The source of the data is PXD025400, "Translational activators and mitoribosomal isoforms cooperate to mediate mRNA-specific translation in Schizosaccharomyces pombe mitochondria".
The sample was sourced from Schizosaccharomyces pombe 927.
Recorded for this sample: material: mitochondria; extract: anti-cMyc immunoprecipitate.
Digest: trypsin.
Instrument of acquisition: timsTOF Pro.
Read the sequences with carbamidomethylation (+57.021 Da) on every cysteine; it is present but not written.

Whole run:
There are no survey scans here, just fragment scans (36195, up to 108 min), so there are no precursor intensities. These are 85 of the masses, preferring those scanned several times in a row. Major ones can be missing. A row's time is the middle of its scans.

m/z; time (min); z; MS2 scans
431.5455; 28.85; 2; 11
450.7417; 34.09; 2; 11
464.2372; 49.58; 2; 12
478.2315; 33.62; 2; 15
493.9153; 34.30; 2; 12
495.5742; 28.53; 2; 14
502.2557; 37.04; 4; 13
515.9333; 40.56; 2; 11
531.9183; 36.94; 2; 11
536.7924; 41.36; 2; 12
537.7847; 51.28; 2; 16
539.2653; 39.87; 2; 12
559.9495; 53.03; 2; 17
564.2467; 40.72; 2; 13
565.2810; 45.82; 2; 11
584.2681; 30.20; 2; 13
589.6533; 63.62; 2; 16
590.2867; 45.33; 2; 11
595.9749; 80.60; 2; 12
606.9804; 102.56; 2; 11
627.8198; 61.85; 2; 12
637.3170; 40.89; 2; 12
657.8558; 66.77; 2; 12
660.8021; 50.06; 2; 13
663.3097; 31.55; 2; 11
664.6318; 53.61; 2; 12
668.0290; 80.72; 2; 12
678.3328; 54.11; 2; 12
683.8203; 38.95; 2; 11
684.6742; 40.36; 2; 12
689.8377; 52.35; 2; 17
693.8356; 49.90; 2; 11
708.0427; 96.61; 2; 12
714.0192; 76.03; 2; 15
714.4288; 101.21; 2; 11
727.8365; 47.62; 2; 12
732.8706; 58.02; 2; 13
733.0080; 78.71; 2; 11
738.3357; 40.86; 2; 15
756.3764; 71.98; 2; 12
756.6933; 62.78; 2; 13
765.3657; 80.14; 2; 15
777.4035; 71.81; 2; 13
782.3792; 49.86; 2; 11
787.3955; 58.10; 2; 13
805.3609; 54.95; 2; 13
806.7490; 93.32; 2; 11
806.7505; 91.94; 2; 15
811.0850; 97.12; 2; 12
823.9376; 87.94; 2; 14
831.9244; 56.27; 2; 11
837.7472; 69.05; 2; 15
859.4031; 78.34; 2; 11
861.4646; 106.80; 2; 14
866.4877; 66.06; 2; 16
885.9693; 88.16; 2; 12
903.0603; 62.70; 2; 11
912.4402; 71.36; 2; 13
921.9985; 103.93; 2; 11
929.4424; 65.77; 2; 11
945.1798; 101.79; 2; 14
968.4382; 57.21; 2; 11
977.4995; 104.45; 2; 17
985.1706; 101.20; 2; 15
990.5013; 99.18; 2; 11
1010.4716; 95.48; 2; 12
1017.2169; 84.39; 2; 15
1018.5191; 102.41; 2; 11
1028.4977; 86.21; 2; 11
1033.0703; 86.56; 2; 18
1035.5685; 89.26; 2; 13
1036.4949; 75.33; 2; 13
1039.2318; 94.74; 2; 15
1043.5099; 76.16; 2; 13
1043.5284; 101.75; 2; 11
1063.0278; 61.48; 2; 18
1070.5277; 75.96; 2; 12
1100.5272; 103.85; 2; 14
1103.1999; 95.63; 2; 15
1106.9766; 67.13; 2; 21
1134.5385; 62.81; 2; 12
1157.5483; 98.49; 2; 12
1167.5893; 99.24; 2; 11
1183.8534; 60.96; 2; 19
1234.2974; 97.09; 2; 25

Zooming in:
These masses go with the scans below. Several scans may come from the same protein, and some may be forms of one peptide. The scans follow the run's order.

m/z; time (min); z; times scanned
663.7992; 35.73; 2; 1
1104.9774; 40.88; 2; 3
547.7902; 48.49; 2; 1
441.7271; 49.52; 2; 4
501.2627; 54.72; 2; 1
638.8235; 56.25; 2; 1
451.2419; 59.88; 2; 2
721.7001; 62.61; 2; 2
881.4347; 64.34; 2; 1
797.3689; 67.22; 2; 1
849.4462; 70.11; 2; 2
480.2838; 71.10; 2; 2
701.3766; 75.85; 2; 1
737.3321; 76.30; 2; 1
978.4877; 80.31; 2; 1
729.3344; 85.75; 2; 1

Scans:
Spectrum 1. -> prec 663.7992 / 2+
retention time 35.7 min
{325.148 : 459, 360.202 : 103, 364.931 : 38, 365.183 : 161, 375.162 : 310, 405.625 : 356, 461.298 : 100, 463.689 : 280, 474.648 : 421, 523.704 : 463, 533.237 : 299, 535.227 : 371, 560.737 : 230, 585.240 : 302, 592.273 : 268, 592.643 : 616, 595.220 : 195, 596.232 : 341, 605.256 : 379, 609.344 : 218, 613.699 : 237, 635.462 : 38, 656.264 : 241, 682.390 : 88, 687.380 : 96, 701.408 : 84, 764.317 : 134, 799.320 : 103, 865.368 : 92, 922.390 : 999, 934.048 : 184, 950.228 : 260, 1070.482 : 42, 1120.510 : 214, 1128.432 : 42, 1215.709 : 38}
Ion assignments:
360.202  y3
535.227  y10 2+
605.256  y12-H2O 2+
764.317  y7
865.368  y8
922.390  y9
Candidate peptides:
* VASFGTSDSDNAR (90%)

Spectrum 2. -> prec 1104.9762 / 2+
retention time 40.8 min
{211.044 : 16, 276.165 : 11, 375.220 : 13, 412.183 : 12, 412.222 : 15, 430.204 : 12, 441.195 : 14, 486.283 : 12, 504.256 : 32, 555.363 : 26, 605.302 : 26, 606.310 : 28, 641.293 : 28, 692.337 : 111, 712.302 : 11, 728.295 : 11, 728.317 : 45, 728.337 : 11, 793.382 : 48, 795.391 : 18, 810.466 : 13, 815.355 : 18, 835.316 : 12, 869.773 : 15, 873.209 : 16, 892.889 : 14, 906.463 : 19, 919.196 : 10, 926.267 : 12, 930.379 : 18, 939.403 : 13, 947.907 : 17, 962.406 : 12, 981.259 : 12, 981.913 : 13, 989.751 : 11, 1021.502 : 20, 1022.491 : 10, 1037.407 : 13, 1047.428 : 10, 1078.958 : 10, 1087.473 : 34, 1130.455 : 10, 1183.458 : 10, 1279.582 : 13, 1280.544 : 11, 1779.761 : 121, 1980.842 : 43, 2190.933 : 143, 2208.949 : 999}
Ion assignments:
276.165  y2
412.183  b4-H2O
504.256  y4
605.302  y5
641.293  b6
692.337  y6
728.317  b7
793.382  y7
815.355  b8
906.463  y8
930.379  b9
981.913  y18-H2O 2+
1021.502  y9
1279.582  y11
1779.761  y16
1980.842  y18
2208.949  prec
Candidate peptides:
* VESNPNSSDEEDLTSTNNTR (99%)

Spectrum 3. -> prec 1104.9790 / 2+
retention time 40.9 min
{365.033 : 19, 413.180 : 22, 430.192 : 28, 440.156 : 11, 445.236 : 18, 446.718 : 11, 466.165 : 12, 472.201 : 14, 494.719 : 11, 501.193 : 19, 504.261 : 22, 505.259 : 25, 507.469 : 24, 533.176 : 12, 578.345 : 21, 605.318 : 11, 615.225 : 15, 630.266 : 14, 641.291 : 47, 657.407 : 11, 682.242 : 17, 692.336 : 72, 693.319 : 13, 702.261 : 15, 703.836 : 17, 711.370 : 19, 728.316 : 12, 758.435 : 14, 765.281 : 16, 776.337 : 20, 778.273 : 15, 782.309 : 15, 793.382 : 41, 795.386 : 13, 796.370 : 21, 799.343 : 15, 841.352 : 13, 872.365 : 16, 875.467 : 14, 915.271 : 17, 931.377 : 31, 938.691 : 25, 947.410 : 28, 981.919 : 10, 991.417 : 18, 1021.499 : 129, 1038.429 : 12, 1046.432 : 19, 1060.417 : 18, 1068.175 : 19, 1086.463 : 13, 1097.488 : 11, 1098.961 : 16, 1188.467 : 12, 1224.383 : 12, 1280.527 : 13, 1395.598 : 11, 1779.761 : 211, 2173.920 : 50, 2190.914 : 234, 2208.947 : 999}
Same precursor as scan 2 and at about the same time. Shared peaks include that scan's b6, b7, y4, y6, y7, y9 and y16.
Ion assignments:
413.180  internal SNPN
430.192  b4
501.193  internal PNSSD
504.261  y4
641.291  b6
692.336  y6
728.316  b7
776.337  y14-NH3 2+
793.382  y7
947.410  y17 2+
981.919  y18-H2O 2+
1021.499  y9
1046.432  y19-H2O 2+
1188.467  b11
1779.761  y16
2208.947  prec
Candidate peptides:
* VESNPNSSDEEDLTSTNNTR (90%)

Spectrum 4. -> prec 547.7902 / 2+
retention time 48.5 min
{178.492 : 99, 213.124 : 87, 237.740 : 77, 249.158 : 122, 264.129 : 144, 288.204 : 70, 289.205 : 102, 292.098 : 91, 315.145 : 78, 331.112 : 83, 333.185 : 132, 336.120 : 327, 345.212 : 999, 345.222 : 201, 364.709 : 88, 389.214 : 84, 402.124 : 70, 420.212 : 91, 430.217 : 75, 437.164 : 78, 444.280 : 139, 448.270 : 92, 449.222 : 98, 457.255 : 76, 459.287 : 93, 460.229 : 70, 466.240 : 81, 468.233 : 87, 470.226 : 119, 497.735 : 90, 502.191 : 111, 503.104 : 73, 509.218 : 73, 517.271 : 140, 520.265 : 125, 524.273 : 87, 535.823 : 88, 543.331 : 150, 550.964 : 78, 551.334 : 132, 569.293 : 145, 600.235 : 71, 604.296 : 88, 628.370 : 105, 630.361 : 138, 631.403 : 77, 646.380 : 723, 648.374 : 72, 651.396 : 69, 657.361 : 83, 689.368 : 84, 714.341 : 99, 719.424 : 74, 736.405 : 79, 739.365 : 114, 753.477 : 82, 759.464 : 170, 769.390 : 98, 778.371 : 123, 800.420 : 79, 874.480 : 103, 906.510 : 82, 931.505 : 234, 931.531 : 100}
Ion assignments:
336.120  b3
345.212  y3
444.280  y4
457.255  y9-H2O 2+
628.370  y6-H2O
646.380  y6
759.464  y7
874.480  y8
931.505  y9
Candidate peptides:
* YGDLTTVPTK (99%)

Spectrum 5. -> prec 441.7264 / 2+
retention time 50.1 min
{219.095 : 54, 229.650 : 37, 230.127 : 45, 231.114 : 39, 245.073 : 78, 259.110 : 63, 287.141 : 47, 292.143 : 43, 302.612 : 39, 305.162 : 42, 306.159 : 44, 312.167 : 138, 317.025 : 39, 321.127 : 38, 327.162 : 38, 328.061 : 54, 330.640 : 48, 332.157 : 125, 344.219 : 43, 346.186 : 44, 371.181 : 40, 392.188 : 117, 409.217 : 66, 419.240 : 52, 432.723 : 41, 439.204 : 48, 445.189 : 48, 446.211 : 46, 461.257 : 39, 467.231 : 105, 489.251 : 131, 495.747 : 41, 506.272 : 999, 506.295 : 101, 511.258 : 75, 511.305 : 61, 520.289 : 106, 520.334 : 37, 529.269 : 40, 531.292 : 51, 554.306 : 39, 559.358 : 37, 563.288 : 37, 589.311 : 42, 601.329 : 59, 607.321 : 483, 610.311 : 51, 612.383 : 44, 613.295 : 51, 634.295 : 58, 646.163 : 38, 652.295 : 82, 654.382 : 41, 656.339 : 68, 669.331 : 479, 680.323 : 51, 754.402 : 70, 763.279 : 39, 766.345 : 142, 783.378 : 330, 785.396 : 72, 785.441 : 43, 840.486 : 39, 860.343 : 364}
Ion assignments:
305.162  y2-NH3
332.157  internal PSF
392.188  y6 2+
409.217  y3
432.723  prec-H2O 2+
489.251  y4-NH3
506.272  y4
652.295  y5-NH3
669.331  y5
766.345  y6-NH3
783.378  y6
Candidate peptides:
* VNYPSFR (75%)

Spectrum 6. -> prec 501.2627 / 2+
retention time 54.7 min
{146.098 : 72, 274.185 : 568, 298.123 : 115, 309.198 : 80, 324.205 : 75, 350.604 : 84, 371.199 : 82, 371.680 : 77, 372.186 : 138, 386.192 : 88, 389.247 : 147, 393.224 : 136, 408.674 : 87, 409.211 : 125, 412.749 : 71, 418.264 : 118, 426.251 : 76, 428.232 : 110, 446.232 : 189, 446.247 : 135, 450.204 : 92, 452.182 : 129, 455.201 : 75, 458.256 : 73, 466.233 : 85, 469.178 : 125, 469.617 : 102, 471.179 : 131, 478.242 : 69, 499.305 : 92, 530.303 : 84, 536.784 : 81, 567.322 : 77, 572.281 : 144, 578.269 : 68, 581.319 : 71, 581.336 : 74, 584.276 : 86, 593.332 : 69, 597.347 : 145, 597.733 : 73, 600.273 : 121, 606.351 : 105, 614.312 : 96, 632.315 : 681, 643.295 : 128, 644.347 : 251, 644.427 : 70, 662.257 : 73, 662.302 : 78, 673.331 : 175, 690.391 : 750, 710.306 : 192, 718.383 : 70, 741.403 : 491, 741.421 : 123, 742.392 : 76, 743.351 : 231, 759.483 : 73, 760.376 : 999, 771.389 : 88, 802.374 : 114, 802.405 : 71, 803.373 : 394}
Ion assignments:
274.185  y2
371.199  y3-H2O
371.680  y6-H2O 2+
372.186  y3-NH3
428.232  y4-H2O
446.232  y4
614.312  y5-H2O
632.315  y5
743.351  y6-NH3
760.376  y6
Candidate peptides:
* QLQWGDVR (99%)

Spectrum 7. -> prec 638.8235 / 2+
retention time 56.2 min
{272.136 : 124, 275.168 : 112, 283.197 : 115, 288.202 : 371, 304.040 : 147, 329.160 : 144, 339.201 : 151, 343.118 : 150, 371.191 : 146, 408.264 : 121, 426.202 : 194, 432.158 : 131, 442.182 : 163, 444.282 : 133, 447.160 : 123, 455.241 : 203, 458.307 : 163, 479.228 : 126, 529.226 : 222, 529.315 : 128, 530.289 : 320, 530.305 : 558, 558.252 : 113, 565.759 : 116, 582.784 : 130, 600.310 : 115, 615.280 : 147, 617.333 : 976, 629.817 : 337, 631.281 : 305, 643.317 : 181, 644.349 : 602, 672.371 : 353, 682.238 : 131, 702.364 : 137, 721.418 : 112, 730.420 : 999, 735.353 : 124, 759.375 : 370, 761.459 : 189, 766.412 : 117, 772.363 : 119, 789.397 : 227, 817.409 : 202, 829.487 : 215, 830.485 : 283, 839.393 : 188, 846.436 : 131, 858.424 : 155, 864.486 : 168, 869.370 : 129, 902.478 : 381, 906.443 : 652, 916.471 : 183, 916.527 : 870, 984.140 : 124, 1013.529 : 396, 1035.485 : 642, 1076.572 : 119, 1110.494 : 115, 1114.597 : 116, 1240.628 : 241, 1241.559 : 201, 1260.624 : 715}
Ion assignments:
288.202  y2
371.191  b3
530.305  y4
615.280  b5-H2O
629.817  prec-H2O 2+
644.349  y5
759.375  y6
906.443  y7
1035.485  y8
Candidate peptides:
* QLEFDNNQLR (90%)

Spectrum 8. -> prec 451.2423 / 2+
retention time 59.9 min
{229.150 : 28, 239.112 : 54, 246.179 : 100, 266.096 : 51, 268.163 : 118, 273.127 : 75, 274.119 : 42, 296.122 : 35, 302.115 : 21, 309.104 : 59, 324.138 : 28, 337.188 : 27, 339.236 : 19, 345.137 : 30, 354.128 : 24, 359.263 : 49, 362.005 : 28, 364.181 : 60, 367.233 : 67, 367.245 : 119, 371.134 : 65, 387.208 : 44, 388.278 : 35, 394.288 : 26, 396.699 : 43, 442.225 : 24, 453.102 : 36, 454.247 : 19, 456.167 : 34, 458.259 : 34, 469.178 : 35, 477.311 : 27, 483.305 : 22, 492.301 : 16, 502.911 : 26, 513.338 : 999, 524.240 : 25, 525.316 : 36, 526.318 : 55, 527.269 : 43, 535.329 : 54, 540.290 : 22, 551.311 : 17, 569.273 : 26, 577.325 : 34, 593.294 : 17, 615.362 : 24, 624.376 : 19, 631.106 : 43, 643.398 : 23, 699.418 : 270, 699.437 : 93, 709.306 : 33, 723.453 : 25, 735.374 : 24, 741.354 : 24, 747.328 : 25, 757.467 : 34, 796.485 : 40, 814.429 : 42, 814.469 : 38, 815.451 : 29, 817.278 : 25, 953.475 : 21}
Ion assignments:
229.150  y2-NH3
246.179  y2
268.163  internal PGL
274.119  internal DW-CO
302.115  internal DW
359.263  y3
367.233  internal PGLV
371.134  b3-H2O
454.247  internal WPGL
513.338  y5
699.418  y6
Candidate peptides:
* SDWPGLVK (90%)

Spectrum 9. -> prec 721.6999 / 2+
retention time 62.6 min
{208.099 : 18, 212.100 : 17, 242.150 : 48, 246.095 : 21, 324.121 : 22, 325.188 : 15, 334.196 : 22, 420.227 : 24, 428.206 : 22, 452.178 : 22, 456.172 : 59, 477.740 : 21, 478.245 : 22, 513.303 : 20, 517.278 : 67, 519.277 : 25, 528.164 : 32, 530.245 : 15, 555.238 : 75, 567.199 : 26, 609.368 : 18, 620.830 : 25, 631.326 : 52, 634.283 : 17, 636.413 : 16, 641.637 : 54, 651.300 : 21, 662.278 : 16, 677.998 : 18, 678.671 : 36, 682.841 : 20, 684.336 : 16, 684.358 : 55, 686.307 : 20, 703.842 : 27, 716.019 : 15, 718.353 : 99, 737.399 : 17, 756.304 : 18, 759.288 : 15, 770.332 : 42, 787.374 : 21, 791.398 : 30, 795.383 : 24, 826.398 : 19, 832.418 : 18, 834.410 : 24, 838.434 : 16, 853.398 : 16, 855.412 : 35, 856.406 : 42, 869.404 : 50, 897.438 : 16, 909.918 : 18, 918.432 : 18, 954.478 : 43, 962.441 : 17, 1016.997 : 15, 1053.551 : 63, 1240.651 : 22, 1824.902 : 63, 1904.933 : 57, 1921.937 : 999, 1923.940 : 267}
Ion assignments: no ion series assigned
Candidate peptides: unknown
Part of the spectrum fits: IQPNEDVQSVVVHSNPSWK/3 at m/z 721.70, with b2 242.150, y3 420.227, y4 517.278, y6 718.353, y7 855.412, y8 954.478, y9 1053.551, y17 1921.937

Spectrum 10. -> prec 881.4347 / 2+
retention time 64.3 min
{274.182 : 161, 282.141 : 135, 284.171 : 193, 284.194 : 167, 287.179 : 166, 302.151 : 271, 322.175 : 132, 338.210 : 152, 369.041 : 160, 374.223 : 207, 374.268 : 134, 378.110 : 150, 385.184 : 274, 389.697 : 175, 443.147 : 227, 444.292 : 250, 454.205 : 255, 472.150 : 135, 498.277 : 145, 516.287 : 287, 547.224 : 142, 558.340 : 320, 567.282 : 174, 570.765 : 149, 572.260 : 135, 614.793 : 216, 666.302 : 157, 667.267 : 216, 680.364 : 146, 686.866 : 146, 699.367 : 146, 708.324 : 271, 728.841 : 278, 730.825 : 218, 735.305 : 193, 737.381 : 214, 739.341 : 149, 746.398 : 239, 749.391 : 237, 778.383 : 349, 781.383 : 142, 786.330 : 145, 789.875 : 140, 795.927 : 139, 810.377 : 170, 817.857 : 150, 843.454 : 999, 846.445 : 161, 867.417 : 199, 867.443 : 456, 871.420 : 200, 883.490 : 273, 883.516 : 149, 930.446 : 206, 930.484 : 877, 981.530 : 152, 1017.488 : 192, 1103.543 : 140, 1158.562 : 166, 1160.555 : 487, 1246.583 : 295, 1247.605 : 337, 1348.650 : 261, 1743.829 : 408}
Ion assignments:
284.194  b3
302.151  internal AVM
444.292  y4
498.277  b5-H2O
516.287  b5
558.340  y5
614.793  y13-H2O 2+
730.825  y15-H2O 2+
746.398  y7
843.454  y8
930.484  y9
1246.583  y13
Candidate peptides:
* IAVMTSGGDSPGMNAVVR (90%)

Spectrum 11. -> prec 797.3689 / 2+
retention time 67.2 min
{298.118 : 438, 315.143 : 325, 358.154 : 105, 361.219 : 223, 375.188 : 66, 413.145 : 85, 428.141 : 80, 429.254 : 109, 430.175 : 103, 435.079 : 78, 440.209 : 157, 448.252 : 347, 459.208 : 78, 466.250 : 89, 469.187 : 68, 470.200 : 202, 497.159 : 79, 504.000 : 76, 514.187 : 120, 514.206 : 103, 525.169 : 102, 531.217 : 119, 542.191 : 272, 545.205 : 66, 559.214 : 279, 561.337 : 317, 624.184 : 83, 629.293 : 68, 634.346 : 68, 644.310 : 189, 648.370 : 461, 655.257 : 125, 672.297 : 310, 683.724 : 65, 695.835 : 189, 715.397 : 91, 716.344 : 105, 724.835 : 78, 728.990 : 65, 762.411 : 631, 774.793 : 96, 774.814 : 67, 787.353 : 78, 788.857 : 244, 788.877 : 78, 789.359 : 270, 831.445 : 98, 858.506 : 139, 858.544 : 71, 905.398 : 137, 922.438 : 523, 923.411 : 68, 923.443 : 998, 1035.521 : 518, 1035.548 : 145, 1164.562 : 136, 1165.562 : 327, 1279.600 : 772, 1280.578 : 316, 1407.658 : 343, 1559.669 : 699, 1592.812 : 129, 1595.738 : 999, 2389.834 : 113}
Ion assignments:
298.118  b2-NH3
315.143  b2
361.219  y3
375.188  internal SLSS
413.145  b3-NH3
430.175  b3
448.252  y4
531.217  a4
542.191  b4-NH3
559.214  b4
561.337  y5
648.370  y6
672.297  b5
762.411  y7
788.857  prec-NH3 2+
789.359  prec-NH3 2+ 13C
905.398  y8-NH3
922.438  y8
1035.521  y9
1164.562  y10
1279.600  y11
1407.658  y12
Candidate peptides:
* WQDELCNSLSSVR (99%)

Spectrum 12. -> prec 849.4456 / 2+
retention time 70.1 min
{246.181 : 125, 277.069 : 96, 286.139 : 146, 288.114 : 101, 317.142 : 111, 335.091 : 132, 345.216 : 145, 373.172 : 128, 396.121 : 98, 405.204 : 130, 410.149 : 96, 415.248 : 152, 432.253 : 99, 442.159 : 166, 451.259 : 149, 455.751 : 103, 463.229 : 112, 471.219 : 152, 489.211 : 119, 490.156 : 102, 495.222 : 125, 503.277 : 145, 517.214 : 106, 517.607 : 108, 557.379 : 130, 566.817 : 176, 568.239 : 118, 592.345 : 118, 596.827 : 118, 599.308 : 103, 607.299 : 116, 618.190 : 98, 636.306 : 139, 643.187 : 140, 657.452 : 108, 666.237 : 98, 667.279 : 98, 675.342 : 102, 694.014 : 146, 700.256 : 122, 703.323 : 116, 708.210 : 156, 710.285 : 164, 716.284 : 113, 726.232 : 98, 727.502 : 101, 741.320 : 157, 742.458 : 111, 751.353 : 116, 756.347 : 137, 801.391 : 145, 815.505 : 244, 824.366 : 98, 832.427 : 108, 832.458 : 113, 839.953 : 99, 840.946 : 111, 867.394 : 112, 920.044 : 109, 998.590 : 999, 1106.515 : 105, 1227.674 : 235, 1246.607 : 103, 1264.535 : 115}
Ion assignments:
471.219  b5
557.379  y5
568.239  b6-NH3
840.946  prec-NH3 2+
998.590  y10
1227.674  y12
Candidate peptides:
* ANDLGNDPSSAVVIGIR (60%)

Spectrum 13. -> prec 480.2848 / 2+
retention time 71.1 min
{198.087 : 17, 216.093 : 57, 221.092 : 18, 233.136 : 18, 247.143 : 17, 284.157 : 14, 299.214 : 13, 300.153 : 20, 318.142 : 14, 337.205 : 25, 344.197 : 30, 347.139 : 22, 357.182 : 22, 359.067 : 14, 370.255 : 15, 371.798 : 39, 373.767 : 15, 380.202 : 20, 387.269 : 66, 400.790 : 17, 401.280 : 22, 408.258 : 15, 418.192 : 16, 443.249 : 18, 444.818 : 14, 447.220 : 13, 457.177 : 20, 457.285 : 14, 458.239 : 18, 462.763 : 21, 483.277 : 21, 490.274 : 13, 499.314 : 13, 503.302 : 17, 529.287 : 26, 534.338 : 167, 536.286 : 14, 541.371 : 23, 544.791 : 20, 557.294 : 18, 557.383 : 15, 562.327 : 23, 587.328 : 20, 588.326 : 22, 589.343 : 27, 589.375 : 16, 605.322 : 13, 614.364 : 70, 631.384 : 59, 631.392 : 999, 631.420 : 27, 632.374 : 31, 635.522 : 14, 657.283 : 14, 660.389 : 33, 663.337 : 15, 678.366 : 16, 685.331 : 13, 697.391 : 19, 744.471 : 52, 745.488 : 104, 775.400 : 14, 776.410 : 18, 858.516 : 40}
Ion assignments:
198.087  b2-H2O
247.143  internal FV
344.197  internal PFV
387.269  y3
534.338  y4
614.364  y5-NH3
631.392  y5
744.471  y6
858.516  y7
Candidate peptides:
* TNIPFVLR (99%)

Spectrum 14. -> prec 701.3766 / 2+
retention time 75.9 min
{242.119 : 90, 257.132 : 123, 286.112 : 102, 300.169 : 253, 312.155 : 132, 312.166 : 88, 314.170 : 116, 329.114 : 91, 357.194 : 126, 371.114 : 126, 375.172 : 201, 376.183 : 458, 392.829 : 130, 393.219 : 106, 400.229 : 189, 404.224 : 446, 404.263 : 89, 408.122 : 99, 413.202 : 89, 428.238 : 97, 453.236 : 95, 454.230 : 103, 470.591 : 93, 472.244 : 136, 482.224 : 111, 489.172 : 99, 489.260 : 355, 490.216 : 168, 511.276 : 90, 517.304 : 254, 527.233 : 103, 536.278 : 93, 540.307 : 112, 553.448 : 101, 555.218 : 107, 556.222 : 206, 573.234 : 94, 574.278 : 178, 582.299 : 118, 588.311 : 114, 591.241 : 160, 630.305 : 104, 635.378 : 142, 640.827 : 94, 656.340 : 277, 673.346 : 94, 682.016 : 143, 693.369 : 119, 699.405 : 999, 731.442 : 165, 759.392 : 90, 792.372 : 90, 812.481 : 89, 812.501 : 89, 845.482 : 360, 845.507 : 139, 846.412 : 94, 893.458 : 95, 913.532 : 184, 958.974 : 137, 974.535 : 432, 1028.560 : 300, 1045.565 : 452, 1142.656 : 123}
Ion assignments:
314.170  internal LAE
357.194  b3
404.224  y4
517.304  y5
731.442  y7
845.482  y9
974.535  y10
1045.565  y11
Candidate peptides:
* GWLAEGGTLIGTAR (90%)
Probably mixed in: TCIDTIPILDNK/2 at m/z 701.87, with b3 375.172, y3 376.183, b5 591.241, y6 699.405, y8 913.532, y9 1028.560

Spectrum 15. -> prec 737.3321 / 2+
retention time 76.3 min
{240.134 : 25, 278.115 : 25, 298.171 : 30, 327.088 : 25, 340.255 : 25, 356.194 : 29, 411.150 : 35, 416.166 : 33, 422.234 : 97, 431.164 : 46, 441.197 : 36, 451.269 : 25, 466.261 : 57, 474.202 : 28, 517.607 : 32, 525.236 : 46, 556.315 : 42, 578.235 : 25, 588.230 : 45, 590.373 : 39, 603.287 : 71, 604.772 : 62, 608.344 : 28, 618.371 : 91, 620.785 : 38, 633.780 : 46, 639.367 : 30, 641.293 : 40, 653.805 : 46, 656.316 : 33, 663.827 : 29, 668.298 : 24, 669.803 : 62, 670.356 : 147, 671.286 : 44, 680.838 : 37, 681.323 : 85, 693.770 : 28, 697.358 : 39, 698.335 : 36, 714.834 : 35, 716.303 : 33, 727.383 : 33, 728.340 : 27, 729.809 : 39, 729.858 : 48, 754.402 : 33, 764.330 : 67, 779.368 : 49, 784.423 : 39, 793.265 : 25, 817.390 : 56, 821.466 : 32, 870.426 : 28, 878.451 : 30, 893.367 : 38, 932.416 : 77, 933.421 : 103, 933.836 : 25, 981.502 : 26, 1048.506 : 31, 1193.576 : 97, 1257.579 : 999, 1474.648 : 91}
Ion assignments:
411.150  b4-H2O
441.197  internal PDLD
466.261  y4
588.230  internal PDLDM[+15.9949]
620.785  y11-NH3 2+
670.356  y6
817.390  y7
932.416  y8
981.502  y9-CH4SO
1193.576  y11-CH4SO
1257.579  y11
Candidate peptides:
* DTPDLDM[+15.9949]GFTAFK (90%)

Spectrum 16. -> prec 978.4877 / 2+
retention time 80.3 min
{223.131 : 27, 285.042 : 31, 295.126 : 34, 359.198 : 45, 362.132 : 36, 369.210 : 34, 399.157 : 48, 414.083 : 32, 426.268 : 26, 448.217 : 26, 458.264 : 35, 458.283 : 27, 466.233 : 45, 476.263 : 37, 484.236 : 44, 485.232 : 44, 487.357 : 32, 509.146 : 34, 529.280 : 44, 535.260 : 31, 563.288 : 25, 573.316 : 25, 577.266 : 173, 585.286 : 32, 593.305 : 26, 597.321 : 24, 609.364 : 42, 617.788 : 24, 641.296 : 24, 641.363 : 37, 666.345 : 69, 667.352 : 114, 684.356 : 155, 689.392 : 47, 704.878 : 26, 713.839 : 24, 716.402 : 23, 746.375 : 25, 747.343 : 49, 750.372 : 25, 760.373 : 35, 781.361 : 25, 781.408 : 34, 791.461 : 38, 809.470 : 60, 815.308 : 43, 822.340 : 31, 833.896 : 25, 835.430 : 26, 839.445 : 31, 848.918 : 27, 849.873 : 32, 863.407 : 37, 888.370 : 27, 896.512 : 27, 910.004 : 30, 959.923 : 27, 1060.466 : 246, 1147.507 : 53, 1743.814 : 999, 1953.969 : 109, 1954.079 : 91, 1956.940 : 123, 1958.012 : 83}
Ion assignments:
369.210  internal LSPA
484.236  internal PGELS
577.266  y4
597.321  internal PGELSL
609.364  b6
791.461  b8-H2O
809.470  b8
863.407  y16-H2O 2+
896.512  b9
1060.466  y9
1147.507  y10
1743.814  y16
Candidate peptides:
* LVPGELSLSPAAEDSEWR (90%)

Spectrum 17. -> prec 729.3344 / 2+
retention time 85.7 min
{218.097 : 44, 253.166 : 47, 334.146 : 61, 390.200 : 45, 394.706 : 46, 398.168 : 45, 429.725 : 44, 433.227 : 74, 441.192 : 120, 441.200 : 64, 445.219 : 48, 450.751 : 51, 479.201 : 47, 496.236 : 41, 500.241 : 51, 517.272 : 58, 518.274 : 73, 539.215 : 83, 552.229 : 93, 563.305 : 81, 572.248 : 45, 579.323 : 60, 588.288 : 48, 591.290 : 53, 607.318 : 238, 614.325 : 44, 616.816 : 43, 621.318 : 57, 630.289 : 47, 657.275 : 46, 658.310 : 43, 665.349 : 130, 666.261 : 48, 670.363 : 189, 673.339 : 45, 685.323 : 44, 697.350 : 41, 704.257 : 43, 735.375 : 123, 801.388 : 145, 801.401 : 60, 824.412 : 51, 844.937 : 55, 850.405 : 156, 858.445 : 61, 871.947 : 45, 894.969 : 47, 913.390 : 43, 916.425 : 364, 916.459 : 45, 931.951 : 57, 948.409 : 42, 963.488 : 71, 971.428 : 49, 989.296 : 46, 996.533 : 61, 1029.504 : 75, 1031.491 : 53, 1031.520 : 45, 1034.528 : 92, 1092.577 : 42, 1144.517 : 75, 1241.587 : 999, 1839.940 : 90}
Compared with scan 15, the neutral mass is about 16.00 Da lighter. The peaks in common include that scan's y6. Moved by the same mass: scan 15's y7 to 801.401, y8 to 916.425, y11 to 1241.587.
Ion assignments:
441.200  internal PDLD
657.275  b6
670.363  y6
801.401  y7
916.425  y8
1029.504  y9
1144.517  y10
1241.587  y11
Candidate peptides:
* DTPDLDMGFTAFK (99%)

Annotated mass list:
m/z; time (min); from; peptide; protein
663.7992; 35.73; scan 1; VASFGTSDSDNAR; pfk1
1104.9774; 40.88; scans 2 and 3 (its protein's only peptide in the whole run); VESNPNSSDEEDLTSTNNTR; SPCC794.04c (rests on one peptide)
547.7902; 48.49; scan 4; YGDLTTVPTK; pyr1
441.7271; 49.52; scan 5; VNYPSFR (uncertain); pfk1, if the peptide is right
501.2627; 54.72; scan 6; QLQWGDVR; pfk1
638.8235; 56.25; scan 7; QLEFDNNQLR; pyr1
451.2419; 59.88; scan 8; SDWPGLVK; pfk1
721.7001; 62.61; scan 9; unknown; -
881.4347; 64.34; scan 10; IAVMTSGGDSPGMNAVVR; pfk1
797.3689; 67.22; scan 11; WQDELCNSLSSVR; pfk1
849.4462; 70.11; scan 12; ANDLGNDPSSAVVIGIR (uncertain); pfk1, if the peptide is right
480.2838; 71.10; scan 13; TNIPFVLR; pyr1
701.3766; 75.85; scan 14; GWLAEGGTLIGTAR; pfk1
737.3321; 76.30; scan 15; DTPDLDM[+15.9949]GFTAFK; pfk1
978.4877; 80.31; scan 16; LVPGELSLSPAAEDSEWR; pfk1
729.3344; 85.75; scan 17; DTPDLDMGFTAFK; pfk1

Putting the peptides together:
- Scans 1, 6, 8, 10, 11, 14, 15, 16 and 17: 8 peptides of ATP-dependent 6-phosphofructokinase (pfk1, O42938). These scans cover residues 37-49, 77-94, 197-214, 246-267, 309-316, 419-431 and 656-668 of its 942 residues. Scans 5 and 12 may belong here too.
- Scans 4, 7 and 13: 3 peptides of Pyruvate carboxylase (pyr1, Q9UUE1). These scans cover residues 455-462, 829-838 and 1031-1040 of its 1185 residues.